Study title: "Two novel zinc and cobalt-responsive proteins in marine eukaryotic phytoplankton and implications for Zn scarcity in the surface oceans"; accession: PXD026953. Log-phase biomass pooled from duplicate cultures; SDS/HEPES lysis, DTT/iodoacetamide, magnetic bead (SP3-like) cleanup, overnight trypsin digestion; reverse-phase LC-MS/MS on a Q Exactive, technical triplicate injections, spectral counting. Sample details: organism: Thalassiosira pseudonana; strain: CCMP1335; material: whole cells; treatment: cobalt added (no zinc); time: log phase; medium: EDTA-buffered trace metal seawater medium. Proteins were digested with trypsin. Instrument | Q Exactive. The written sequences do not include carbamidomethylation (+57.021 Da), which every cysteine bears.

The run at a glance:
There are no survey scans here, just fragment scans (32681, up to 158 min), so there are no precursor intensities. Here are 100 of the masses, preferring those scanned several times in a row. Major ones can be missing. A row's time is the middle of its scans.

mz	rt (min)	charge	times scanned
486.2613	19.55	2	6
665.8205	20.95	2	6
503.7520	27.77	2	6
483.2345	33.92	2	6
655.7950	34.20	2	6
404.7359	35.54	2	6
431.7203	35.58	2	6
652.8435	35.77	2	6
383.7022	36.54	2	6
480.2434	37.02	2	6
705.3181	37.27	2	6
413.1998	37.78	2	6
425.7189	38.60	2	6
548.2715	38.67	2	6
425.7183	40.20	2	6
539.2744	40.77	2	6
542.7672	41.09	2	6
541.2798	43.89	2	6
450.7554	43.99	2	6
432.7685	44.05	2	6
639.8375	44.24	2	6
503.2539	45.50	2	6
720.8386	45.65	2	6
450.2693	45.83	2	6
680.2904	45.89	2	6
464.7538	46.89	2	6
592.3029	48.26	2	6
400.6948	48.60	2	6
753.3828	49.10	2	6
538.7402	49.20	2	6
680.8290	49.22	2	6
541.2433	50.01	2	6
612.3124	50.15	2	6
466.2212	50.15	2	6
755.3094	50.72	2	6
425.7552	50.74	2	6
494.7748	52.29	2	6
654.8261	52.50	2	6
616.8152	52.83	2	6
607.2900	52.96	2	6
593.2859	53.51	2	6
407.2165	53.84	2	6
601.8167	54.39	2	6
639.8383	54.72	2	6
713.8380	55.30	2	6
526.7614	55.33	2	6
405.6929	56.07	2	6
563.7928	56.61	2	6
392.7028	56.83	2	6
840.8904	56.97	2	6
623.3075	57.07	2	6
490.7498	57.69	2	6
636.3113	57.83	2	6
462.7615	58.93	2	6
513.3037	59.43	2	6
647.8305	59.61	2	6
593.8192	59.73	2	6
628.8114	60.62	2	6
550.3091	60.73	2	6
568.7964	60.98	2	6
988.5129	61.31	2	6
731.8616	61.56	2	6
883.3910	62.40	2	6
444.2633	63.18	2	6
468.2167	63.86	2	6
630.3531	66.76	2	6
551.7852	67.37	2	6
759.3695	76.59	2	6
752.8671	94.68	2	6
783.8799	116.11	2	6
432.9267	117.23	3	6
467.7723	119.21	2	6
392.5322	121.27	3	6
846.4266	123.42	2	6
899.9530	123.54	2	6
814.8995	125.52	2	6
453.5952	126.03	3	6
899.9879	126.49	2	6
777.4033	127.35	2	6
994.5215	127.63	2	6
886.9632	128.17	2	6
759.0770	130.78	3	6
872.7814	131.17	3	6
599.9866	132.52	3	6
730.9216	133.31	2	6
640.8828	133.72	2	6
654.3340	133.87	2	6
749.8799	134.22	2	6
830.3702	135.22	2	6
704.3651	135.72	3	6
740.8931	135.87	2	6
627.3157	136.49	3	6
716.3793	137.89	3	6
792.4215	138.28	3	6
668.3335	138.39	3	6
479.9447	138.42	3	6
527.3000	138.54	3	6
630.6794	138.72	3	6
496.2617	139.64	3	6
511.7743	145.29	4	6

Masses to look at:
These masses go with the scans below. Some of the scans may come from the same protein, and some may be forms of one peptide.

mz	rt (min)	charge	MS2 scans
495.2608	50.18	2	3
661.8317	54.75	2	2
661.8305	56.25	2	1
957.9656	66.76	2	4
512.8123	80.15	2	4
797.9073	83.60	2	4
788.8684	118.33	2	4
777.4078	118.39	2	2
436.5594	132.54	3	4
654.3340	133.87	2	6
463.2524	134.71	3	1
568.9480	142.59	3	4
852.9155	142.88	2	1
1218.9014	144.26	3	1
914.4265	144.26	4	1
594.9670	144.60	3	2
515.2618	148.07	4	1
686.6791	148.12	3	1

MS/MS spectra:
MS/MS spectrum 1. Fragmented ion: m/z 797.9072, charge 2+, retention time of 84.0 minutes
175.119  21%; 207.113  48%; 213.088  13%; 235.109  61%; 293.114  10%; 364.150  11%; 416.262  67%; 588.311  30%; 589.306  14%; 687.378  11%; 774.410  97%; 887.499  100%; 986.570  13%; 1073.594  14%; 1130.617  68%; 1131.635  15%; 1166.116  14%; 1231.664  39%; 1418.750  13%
Assignments: 175.119 -> y1; 207.113 -> a2; 235.109 -> b2; 364.150 -> b3; 416.262 -> y4; 588.311 -> y6; 687.378 -> y7; 774.410 -> y8; 887.499 -> y9; 986.570 -> y10; 1073.594 -> y11; 1130.617 -> y12; 1231.664 -> y13
Possible identities:
  YAETGSVISVGDGIAR (prob. 0.99)

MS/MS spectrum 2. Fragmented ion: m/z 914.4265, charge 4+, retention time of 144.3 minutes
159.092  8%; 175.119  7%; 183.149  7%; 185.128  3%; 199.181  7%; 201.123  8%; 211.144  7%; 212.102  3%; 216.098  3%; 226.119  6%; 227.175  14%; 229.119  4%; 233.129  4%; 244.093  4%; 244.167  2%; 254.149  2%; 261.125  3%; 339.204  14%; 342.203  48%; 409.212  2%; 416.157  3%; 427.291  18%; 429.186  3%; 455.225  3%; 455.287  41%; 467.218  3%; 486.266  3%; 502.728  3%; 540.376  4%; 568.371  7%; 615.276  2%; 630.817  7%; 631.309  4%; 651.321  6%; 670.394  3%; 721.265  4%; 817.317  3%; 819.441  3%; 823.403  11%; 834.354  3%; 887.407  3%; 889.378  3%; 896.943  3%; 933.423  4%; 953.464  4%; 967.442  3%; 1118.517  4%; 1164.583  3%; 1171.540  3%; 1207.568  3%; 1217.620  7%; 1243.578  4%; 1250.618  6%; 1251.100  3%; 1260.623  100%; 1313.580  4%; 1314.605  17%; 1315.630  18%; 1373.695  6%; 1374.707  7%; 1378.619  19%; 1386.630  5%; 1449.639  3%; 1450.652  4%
Assignments: 175.119 -> y1; 721.265 -> b6; 817.317 -> b7-NH3; 834.354 -> b7; 889.378 -> y7; 933.423 -> b8; 967.442 -> y17-NH3++; 1378.619 -> y12; 1449.639 -> b14; 1450.652 -> b14 isotope
Possible identities:
  AM[Oxidation]DNCIIVAATASDSAPLQFLAPYTGAAM[Oxidation]GEYFR (prob. 0.60)

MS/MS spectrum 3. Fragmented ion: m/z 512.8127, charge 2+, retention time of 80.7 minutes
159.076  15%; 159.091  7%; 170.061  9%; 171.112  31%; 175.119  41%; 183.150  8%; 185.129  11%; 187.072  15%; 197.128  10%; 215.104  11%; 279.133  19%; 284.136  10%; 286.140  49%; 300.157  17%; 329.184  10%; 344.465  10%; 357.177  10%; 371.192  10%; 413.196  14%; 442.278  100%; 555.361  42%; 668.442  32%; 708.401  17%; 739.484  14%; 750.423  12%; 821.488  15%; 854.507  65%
Assignments: 159.076 -> int(DA-CO); 171.112 -> b2; 175.119 -> y1; 185.129 -> int(AL); 187.072 -> int(DA); 215.104 -> int(VD); 286.140 -> b3; 300.157 -> int(DAL); 329.184 -> a4; 357.177 -> b4; 442.278 -> y4; 555.361 -> y5; 668.442 -> y6; 739.484 -> y7; 854.507 -> y8
Possible identities:
  AVDALIPIGR (prob. 0.99)

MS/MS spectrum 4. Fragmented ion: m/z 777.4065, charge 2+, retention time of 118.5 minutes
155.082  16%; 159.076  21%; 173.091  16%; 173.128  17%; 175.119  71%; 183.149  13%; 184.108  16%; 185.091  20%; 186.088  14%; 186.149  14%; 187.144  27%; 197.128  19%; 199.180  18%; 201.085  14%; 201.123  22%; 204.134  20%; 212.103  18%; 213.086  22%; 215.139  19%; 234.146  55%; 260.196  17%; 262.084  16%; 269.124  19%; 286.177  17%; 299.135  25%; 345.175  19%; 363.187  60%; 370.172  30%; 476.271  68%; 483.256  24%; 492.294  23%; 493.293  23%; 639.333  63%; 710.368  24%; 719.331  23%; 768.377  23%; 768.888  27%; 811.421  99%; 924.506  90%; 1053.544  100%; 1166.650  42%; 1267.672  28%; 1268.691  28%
Assignments: 155.082 -> int(TA-H2O); 159.076 -> b2; 173.091 -> int(TA); 187.144 -> int(TL-CO); 197.128 -> int(TL-H2O); 215.139 -> int(TL); 234.146 -> y2; 269.124 -> b3-H2O; 286.177 -> int(LTA); 345.175 -> y3-H2O; 363.187 -> y3; 370.172 -> b4-H2O; 476.271 -> y4; 483.256 -> b5-H2O; 639.333 -> y5; 710.368 -> y6; 768.888 -> p-NH3++; 811.421 -> y7; 924.506 -> y8; 1053.544 -> y9; 1267.672 -> y11
Possible identities:
  ASQTLELTAYLESK (prob. 0.99)

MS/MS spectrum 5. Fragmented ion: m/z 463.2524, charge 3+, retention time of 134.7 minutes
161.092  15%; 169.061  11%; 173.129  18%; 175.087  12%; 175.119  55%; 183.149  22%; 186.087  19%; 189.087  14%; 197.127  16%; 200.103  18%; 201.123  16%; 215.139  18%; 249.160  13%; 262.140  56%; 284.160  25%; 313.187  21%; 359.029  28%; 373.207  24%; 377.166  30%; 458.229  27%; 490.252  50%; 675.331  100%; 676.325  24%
Assignments: 161.092 -> a2; 186.087 -> int(GQ); 189.087 -> b2; 197.127 -> int(TI-H2O); 200.103 -> int(AQ); 215.139 -> int(TI); 262.140 -> y2; 284.160 -> b3-H2O; 313.187 -> int(IAQ); 373.207 -> b4; 377.166 -> y3; 490.252 -> y4; 675.331 -> y6
Possible identities:
  STIAQLVGQLDDK (prob. 0.99)

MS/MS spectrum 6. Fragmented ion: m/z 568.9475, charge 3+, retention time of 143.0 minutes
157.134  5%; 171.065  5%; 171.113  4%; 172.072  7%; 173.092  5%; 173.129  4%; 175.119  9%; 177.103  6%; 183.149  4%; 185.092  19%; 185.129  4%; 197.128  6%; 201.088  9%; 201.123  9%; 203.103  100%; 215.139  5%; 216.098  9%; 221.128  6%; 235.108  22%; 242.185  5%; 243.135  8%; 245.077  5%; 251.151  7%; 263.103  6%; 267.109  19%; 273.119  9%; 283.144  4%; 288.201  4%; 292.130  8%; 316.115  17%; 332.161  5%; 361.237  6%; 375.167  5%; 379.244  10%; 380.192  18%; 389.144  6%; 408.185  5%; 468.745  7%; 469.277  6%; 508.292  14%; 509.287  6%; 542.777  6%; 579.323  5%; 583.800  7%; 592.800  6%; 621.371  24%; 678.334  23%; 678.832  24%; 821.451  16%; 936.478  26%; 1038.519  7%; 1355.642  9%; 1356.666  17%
Assignments: 157.134 -> int(IA-CO); 172.072 -> int(NG); 173.092 -> int(AE-CO); 185.092 -> y2-H2O; 185.129 -> int(IA); 201.088 -> int(AE); 203.103 -> y2; 215.139 -> int(EI-CO); 216.098 -> int(TN); 235.108 -> int(FS); 242.185 -> b2; 243.135 -> int(EI); 245.077 -> int(ED); 251.151 -> int(LH); 263.103 -> int(DF); 267.109 -> int(HE); 273.119 -> int(TNG); 292.130 -> int(GFS); 316.115 -> int(AED); 332.161 -> y3-H2O; 361.237 -> b3-H2O; 379.244 -> b3; 380.192 -> int(LHE); 468.745 -> b8++; 508.292 -> b4; 583.800 -> b10-H2O++; 592.800 -> b10++; 621.371 -> b5; 678.334 -> b12++; 678.832 -> b12++ isotope; 821.451 -> b7; 936.478 -> b8; 1355.642 -> b12
Possible identities:
  KLHEIAEDFTNGFSP (prob. 0.99)

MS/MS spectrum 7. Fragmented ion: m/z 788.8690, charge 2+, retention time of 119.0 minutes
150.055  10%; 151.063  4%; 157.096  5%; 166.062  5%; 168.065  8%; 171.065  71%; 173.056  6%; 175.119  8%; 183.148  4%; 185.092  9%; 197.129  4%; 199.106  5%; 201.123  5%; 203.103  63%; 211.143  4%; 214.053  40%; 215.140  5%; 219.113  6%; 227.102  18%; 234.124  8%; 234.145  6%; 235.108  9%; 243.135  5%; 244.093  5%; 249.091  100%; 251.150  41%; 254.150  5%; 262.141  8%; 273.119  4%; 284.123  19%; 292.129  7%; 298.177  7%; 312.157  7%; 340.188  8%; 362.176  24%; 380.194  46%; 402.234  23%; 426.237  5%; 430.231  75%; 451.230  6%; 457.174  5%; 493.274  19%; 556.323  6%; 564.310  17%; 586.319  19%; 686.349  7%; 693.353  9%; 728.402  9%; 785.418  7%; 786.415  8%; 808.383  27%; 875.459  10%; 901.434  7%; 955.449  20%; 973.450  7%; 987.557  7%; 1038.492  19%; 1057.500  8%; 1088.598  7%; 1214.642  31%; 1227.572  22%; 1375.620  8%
Compared with scan 6, the neutral mass is about 128.10 Da lighter. Shared peaks include scan 6's y2. Moved by the same mass: scan 6's b3 to 251.150 (b2 here), b4 to 380.194 (b3 here), b5 to 493.274 (b4 here), b7 to 693.353 (b6 here), b8 to 808.383 (b7 here).
Assignments: 185.092 -> y2-H2O; 203.103 -> y2; 251.150 -> b2; 273.119 -> int(TNG); 292.129 -> int(GFS); 362.176 -> b3-H2O; 380.194 -> b3; 451.230 -> int(HEIA); 493.274 -> b4; 564.310 -> b5; 693.353 -> b6; 808.383 -> b7; 955.449 -> b8; 1038.492 -> b9-H2O; 1227.572 -> b11
Possible identities:
  LHEIAEDFTNGFSP (prob. 0.99)

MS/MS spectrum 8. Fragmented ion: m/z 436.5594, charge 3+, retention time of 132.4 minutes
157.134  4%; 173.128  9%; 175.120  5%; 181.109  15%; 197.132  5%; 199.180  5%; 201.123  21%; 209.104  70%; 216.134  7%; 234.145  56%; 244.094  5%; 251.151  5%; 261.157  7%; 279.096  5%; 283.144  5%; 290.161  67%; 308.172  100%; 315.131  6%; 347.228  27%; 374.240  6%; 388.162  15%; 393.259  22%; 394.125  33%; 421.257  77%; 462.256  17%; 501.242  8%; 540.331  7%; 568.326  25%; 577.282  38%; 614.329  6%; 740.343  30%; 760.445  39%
Assignments: 173.128 -> int(LS-CO); 181.109 -> a2; 201.123 -> int(LS); 209.104 -> b2; 216.134 -> y2-H2O; 234.145 -> y2; 279.096 -> int(YD); 290.161 -> b3-H2O; 308.172 -> b3; 347.228 -> y3; 393.259 -> a4; 394.125 -> int(YDD); 421.257 -> b4; 462.256 -> y4; 540.331 -> a5; 568.326 -> b5; 577.282 -> y5; 740.343 -> y6
Possible identities:
  HAVIFYDDLSK (prob. 0.99)

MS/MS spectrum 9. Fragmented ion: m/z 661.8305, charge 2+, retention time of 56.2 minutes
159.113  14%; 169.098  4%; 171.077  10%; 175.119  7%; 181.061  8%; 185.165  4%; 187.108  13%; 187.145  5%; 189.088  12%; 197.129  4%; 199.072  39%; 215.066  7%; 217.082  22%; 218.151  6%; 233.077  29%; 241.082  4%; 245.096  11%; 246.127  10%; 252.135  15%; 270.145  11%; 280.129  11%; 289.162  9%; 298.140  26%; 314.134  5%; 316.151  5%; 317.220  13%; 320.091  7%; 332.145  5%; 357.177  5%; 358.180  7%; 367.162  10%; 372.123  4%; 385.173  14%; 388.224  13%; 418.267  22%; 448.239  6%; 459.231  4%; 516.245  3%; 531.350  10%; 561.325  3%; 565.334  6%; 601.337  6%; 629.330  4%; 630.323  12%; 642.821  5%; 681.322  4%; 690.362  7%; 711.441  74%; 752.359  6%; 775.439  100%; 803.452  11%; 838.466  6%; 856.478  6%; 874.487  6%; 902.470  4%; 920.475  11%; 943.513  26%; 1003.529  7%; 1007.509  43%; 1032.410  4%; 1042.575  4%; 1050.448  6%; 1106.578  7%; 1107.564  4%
Assignments: none made
Possible identities: unknown

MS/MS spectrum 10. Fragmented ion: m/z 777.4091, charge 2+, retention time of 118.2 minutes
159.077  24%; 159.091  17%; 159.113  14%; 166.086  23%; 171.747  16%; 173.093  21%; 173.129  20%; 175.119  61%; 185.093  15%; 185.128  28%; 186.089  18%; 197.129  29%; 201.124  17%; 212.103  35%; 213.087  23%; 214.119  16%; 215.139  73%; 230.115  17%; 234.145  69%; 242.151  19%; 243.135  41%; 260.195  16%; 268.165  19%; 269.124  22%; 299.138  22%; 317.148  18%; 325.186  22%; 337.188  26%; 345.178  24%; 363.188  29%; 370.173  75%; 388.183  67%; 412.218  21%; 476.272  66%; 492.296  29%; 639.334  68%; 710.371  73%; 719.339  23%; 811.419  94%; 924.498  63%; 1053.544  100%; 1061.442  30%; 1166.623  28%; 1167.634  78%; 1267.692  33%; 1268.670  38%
Same precursor as scan 4 and at about the same time. The peaks in common include scan 4's y3, y4, y5, y6, y7, y8, y9 and y11.
Assignments: 159.077 -> b2; 173.093 -> int(TA); 197.129 -> int(TL-H2O); 212.103 -> int(QT-H2O); 215.139 -> int(TL); 230.115 -> int(QT); 234.145 -> y2; 243.135 -> int(LE); 269.124 -> b3-H2O; 317.148 -> int(SQT); 345.178 -> y3-H2O; 363.188 -> y3; 370.173 -> b4-H2O; 388.183 -> b4; 476.272 -> y4; 639.334 -> y5; 710.371 -> y6; 811.419 -> y7; 924.498 -> y8; 1053.544 -> y9; 1166.623 -> y10; 1267.692 -> y11
Possible identities:
  ASQTLELTAYLESK (prob. 0.99)

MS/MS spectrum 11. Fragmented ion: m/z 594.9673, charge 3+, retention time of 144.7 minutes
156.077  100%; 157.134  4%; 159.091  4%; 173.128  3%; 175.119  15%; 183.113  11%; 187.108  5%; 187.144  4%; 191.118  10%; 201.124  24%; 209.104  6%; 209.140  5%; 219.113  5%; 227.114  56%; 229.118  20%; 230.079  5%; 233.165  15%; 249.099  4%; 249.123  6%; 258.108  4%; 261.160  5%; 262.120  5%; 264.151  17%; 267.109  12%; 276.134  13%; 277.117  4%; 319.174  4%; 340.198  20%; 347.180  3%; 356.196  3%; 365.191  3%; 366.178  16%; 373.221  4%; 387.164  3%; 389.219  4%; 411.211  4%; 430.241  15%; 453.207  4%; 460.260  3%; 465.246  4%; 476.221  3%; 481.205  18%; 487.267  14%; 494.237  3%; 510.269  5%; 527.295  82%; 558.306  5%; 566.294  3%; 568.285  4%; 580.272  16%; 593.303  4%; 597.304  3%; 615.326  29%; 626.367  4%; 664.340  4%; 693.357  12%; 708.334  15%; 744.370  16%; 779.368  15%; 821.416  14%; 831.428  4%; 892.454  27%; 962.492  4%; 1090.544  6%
Assignments: 156.077 -> y1; 191.118 -> int(AF-CO); 201.124 -> a2; 209.104 -> y2-H2O; 219.113 -> int(AF); 227.114 -> y2; 229.118 -> b2; 233.165 -> int(FL-CO); 249.099 -> int(EH-H2O); 249.123 -> int(FE-CO); 258.108 -> int(EGA); 261.160 -> int(FL); 267.109 -> int(EH); 276.134 -> int(GAF); 277.117 -> int(FE); 340.198 -> y3; 347.180 -> b6++; 365.191 -> int(HVQ); 366.178 -> int(VEH); 389.219 -> int(GAFL); 411.211 -> b7++; 465.246 -> int(VEHV); 481.205 -> int(DVEH); 487.267 -> y4; 494.237 -> int(EHVQ); 558.306 -> y5; 615.326 -> y6; 693.357 -> b6; 744.370 -> y7; 821.416 -> b7; 892.454 -> b8
Possible identities:
  IDVEHVQAFEGAFLAH (prob. 0.99)

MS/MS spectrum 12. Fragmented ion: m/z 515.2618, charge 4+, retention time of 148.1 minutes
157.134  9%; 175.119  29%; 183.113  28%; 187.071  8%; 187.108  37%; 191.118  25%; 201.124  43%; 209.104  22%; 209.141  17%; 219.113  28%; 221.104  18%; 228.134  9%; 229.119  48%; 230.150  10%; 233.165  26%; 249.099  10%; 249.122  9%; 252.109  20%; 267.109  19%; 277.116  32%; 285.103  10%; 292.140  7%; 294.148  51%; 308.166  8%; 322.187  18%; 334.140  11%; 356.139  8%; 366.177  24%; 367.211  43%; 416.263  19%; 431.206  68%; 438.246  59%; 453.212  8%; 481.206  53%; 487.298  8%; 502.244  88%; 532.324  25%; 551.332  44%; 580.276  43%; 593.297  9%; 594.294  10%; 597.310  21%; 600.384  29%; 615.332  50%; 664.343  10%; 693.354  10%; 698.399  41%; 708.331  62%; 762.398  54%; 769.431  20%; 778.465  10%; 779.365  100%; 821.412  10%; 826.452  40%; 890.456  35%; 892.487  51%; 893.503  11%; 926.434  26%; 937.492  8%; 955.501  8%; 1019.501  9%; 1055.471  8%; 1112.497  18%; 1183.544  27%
Compared with scan 11, this peptide measures about 275.14 Da heavier. Recurring here: scan 11's b2, b6 and b7. Shifted by that mass: that scan's y1 to 431.206 (y3 here), y2 to 502.244 (y4 here), y3 to 615.332 (y5 here), y4 to 762.398 (y6 here), y6 to 890.456 (y8 here).
Assignments: 201.124 -> a2; 229.119 -> b2; 230.150 -> y2-CH4SO; 294.148 -> y2; 308.166 -> y5++; 322.187 -> int(LAH); 334.140 -> int(FEG); 356.139 -> int(AHM[Oxidation]); 366.177 -> int(VEH); 367.211 -> y3-CH4SO; 431.206 -> y3; 438.246 -> y4-CH4SO; 481.206 -> int(DVEH); 502.244 -> y4; 551.332 -> y5-CH4SO; 594.294 -> b5; 615.332 -> y5; 693.354 -> b6; 698.399 -> y6-CH4SO; 762.398 -> y6; 769.431 -> y7-CH4SO; 821.412 -> b7; 826.452 -> y8-CH4SO; 890.456 -> y8; 955.501 -> y9-CH4SO; 1019.501 -> y9
Possible identities:
  IDVEHVQAFEGAFLAHM[Oxidation]K (prob. 0.90)

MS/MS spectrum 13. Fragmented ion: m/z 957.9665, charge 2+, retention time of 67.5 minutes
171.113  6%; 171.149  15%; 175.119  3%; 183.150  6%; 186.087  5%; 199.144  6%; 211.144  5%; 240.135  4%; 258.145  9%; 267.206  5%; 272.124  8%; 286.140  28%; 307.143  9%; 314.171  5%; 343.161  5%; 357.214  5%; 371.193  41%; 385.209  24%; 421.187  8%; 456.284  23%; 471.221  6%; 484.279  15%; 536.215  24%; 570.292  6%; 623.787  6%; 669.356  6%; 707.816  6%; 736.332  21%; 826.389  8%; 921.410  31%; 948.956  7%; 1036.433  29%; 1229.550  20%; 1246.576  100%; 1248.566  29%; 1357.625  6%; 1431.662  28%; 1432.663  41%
Assignments: 171.113 -> int(GI); 171.149 -> a2; 183.150 -> int(PI-CO); 186.087 -> int(GQ); 199.144 -> b2; 211.144 -> int(PI); 272.124 -> int(VDG); 286.140 -> int(DGI); 307.143 -> y2; 314.171 -> b3; 343.161 -> int(LDN); 371.193 -> b4; 385.209 -> int(VDGI); 421.187 -> y3; 456.284 -> a5; 484.279 -> b5; 536.215 -> y4; 623.787 -> y12++; 669.356 -> b7; 707.816 -> y14-NH3++; 736.332 -> y6; 921.410 -> y9; 948.956 -> p-H2O++; 1036.433 -> y10; 1229.550 -> y12-NH3; 1246.576 -> y12; 1357.625 -> y13-NH3; 1431.662 -> y14; 1432.663 -> y14 isotope
Possible identities:
  VVDGIGQPIDGGASLDNCK (prob. 0.99)

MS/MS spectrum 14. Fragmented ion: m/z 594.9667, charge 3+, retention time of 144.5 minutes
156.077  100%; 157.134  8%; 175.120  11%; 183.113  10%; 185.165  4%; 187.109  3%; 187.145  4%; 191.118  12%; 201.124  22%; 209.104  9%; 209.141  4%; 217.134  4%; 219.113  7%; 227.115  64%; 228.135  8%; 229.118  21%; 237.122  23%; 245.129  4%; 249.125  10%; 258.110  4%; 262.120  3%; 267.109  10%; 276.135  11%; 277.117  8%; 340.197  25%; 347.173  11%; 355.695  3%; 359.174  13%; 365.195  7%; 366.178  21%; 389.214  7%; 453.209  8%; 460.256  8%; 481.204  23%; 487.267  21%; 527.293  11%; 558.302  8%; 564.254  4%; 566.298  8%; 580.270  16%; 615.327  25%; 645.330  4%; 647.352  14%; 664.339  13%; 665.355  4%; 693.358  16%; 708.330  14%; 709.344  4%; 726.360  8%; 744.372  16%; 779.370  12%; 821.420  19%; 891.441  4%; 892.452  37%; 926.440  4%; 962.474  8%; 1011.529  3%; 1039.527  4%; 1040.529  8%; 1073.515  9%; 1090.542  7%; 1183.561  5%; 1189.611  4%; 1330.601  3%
The same precursor as scan 11 and at about the same time. The peaks in common include scan 11's b8, y1, y2, y3, y4, y5, y6 and y7.
Assignments: 156.077 -> y1; 191.118 -> int(AF-CO); 201.124 -> a2; 209.104 -> y2-H2O; 219.113 -> int(AF); 227.115 -> y2; 228.135 -> int(VQ); 229.118 -> b2; 249.125 -> int(FE-CO); 258.110 -> int(EGA); 267.109 -> int(EH); 276.135 -> int(GAF); 277.117 -> int(FE); 340.197 -> y3; 347.173 -> int(QAF); 365.195 -> int(HVQ); 366.178 -> int(VEH); 481.204 -> int(DVEH); 487.267 -> y4; 558.302 -> y5; 615.327 -> y6; 693.358 -> b6; 726.360 -> y7-H2O; 744.372 -> y7; 821.420 -> b7; 891.441 -> y8; 892.452 -> b8; 962.474 -> y9; 1011.529 -> a9; 1039.527 -> b9; 1073.515 -> y10-NH3; 1090.542 -> y10; 1189.611 -> y11
Possible identities:
  IDVEHVQAFEGAFLAH (prob. 0.99)

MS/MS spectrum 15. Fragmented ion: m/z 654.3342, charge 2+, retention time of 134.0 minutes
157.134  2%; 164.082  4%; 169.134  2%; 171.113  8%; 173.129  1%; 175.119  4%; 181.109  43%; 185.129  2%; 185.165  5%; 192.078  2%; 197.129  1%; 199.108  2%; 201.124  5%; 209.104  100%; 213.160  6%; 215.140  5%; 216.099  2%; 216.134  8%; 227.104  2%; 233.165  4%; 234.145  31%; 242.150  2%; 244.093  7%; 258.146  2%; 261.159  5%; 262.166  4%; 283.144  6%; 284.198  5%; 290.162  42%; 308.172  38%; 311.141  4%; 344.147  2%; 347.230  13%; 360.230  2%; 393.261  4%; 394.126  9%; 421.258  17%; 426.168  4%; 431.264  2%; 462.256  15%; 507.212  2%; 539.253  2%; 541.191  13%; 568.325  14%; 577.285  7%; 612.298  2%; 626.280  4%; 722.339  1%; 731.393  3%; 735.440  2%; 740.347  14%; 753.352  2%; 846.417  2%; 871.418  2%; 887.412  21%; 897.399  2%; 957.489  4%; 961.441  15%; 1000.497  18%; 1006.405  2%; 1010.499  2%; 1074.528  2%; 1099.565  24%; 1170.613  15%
The same neutral mass as scan 8, at another charge, but 2 min later. Shared peaks include that scan's b3, b4, b5, y2, y3, y4, y5 and y6.
Assignments: 171.113 -> int(AV); 173.129 -> int(LS-CO); 181.109 -> a2; 185.165 -> int(VI-CO); 201.124 -> int(LS); 209.104 -> b2; 213.160 -> int(VI); 216.134 -> y2-H2O; 233.165 -> int(IF-CO); 234.145 -> y2; 261.159 -> int(IF); 283.144 -> int(FY-CO); 284.198 -> int(AVI); 290.162 -> b3-H2O; 308.172 -> b3; 311.141 -> int(FY); 344.147 -> int(DDL); 347.230 -> y3; 360.230 -> int(VIF); 393.261 -> a4; 394.126 -> int(YDD); 421.258 -> b4; 426.168 -> int(FYD); 431.264 -> int(AVIF); 462.256 -> y4; 507.212 -> int(YDDL); 539.253 -> int(IFYD); 541.191 -> int(FYDD); 568.325 -> b5; 577.285 -> y5; 722.339 -> y6-H2O; 731.393 -> b6; 740.347 -> y6; 846.417 -> b7; 887.412 -> y7; 961.441 -> b8; 1000.497 -> y8; 1074.528 -> b9; 1099.565 -> y9; 1170.613 -> y10
Possible identities:
  HAVIFYDDLSK (prob. 0.99)

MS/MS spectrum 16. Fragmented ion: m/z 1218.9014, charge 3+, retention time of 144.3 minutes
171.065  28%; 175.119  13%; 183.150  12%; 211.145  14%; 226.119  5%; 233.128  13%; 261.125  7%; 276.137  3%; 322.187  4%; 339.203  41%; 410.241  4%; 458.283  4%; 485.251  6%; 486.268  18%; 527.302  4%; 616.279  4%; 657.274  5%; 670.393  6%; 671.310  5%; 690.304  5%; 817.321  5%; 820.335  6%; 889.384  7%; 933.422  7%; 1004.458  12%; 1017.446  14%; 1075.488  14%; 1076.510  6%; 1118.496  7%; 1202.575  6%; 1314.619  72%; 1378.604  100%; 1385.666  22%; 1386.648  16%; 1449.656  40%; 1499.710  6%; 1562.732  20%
Assignments: 175.119 -> y1; 183.150 -> int(PL-CO); 211.145 -> int(PL); 233.128 -> int(PY-CO); 261.125 -> int(PY); 276.137 -> int(QF); 322.187 -> y2; 339.203 -> int(PLQ); 410.241 -> int(APLQ); 485.251 -> y3; 486.268 -> int(PLQF); 670.393 -> int(PLQFLA); 671.310 -> y5; 817.321 -> b7-NH3; 889.384 -> y7; 933.422 -> b8; 1004.458 -> b9; 1017.446 -> y9; 1075.488 -> b10; 1118.496 -> y10; 1314.619 -> y12-CH4SO; 1378.604 -> y12; 1449.656 -> b14; 1562.732 -> y14
Possible identities:
  AM[Oxidation]DNCIIVAATASDSAPLQFLAPYTGAAM[Oxidation]GEYFR (prob. 0.90)

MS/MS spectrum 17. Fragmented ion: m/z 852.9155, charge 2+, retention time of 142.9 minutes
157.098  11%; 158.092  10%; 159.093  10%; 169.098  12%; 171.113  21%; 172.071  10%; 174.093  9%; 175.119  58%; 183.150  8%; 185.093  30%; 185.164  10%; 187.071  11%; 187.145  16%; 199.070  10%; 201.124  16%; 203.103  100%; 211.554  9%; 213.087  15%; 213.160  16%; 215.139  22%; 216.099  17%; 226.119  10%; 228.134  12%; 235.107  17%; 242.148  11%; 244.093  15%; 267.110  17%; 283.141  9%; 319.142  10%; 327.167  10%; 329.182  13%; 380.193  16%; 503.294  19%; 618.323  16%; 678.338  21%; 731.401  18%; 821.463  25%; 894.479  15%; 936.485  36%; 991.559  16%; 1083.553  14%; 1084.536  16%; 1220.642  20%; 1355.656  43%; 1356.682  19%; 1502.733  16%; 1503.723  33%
Same neutral mass as scan 6, in a different charge state and at about the same time. Recurring here: scan 6's b7, b8, b12, b12++ and y2.
Assignments: 185.093 -> y2-H2O; 203.103 -> y2; 319.142 -> int(NGF); 380.193 -> int(LHE); 678.338 -> b12++; 821.463 -> b7; 936.485 -> b8; 1083.553 -> b9; 1355.656 -> b12; 1502.733 -> b13
Possible identities:
  KLHEIAEDFTNGFSP (prob. 0.90)

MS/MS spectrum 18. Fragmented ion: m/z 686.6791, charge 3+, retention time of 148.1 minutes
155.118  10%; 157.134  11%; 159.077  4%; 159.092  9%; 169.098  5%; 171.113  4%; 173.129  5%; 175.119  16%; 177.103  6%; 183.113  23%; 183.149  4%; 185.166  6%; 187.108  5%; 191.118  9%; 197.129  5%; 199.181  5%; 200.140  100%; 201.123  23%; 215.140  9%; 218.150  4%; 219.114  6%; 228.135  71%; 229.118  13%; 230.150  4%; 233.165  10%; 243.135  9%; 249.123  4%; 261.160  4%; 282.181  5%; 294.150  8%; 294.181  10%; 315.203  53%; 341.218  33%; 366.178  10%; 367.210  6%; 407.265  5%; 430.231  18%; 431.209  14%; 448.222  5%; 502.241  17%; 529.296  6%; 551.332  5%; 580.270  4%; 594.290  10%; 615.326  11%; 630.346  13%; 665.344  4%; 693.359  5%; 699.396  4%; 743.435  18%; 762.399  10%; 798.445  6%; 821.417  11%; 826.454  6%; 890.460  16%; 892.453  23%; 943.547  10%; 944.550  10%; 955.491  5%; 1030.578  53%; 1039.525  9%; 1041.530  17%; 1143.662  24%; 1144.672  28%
The same neutral mass as scan 12, in a different charge state and at about the same time. The peaks in common include that scan's b6, b7, y2, y3, y4, y5, y6 and y8.
Assignments: 201.123 -> a2; 229.118 -> b2; 230.150 -> y2-CH4SO; 294.150 -> y2; 367.210 -> y3-CH4SO; 431.209 -> y3; 502.241 -> y4; 551.332 -> y5-CH4SO; 594.290 -> b5; 615.326 -> y5; 665.344 -> p-CH4SO+++; 693.359 -> b6; 762.399 -> y6; 821.417 -> b7; 826.454 -> y8-CH4SO; 890.460 -> y8; 892.453 -> b8; 1039.525 -> b9
Possible identities:
  IDVEHVQAFEGAFLAHM[Oxidation]K (prob. 0.99)

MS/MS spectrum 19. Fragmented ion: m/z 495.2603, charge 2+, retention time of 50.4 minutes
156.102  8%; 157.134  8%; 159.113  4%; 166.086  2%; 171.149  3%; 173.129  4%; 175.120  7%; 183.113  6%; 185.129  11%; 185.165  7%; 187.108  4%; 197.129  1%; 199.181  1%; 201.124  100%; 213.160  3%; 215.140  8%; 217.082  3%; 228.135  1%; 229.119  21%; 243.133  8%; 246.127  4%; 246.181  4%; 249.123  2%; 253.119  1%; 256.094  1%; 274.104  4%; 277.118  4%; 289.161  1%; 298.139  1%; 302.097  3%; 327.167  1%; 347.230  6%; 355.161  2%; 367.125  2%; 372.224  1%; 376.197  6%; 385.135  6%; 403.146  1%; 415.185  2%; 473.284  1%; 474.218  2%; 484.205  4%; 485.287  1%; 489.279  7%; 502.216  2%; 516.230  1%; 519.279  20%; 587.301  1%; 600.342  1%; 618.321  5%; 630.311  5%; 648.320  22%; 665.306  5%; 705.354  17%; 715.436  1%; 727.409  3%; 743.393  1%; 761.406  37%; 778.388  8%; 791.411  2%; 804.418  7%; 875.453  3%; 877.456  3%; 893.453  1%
Assignments: 201.124 -> a2; 215.140 -> int(LE-CO); 217.082 -> int(DT); 229.119 -> b2; 243.133 -> int(LE); 246.181 -> y2; 256.094 -> int(GDT-H2O); 274.104 -> int(GDT); 302.097 -> int(EGD); 347.230 -> y3; 403.146 -> int(EGDT); 415.185 -> int(LEGD); 519.279 -> y5; 630.311 -> y6-H2O; 648.320 -> y6; 743.393 -> y7-H2O; 761.406 -> y7
Possible identities:
  DILEGDTVK (prob. 0.98)
Likely interfering peptide: LAVSELSGGR/2 at m/z 494.77, with 175.120 -> y1; 185.129 -> b2; 289.161 -> y3; 376.197 -> y4; 489.279 -> y5; 618.321 -> y6; 705.354 -> y7; 804.418 -> y8

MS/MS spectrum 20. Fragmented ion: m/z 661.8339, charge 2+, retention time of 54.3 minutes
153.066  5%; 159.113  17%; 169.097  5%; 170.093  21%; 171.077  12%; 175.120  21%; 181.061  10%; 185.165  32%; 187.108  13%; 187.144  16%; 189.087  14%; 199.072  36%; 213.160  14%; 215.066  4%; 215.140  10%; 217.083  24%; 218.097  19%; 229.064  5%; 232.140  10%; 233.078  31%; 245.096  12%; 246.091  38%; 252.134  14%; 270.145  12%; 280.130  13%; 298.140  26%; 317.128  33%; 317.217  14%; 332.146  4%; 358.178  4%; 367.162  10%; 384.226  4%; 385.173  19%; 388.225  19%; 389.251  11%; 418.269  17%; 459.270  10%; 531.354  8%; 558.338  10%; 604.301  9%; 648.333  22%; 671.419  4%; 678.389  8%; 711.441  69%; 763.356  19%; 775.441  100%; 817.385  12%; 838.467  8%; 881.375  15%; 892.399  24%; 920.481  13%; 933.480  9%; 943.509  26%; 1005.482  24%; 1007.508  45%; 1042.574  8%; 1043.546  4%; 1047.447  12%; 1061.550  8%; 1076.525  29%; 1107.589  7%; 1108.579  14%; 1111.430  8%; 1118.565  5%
Assignments: none made
Possible identities: unidentified

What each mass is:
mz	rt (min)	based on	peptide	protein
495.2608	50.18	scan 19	DILEGDTVK	atpA
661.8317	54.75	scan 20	no label	-
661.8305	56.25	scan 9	no label	-
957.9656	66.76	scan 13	VVDGIGQPIDGGASLDNCK	atpA
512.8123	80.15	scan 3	AVDALIPIGR	atpA
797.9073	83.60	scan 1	YAETGSVISVGDGIAR	atpA
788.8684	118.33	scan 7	LHEIAEDFTNGFSP	atpA
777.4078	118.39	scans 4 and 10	ASQTLELTAYLESK	atpA
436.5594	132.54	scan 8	HAVIFYDDLSK	atpA
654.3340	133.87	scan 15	HAVIFYDDLSK	atpA
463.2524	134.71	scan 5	STIAQLVGQLDDK	atpA
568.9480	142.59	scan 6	KLHEIAEDFTNGFSP	atpA
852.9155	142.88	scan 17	KLHEIAEDFTNGFSP	atpA
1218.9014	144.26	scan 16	AM[Oxidation]DNCIIVAATASDSAPLQFLAPYTGAAM[Oxidation]GEYFR	atpA
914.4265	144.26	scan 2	AM[Oxidation]DNCIIVAATASDSAPLQFLAPYTGAAM[Oxidation]GEYFR (uncertain)	atpA, if the peptide is right
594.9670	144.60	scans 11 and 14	IDVEHVQAFEGAFLAH	atpA
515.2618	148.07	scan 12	IDVEHVQAFEGAFLAHM[Oxidation]K	atpA
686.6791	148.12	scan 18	IDVEHVQAFEGAFLAHM[Oxidation]K	atpA

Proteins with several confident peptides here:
- Scans 1, 3, 4, 5, 6, 7, 8, 10, 11, 12, 13, 14, 15, 16, 17, 18 and 19: 12 peptides of ATP synthase subunit alpha (atpA, B8C6C6, Thalassiosira pseudonana). These scans cover residues 35-48, 62-77, 118-126, 144-162, 189-198, 242-254, 256-289, 294-304, 487-504 and 528-542 of its 542 residues. Scan 2 may belong here too.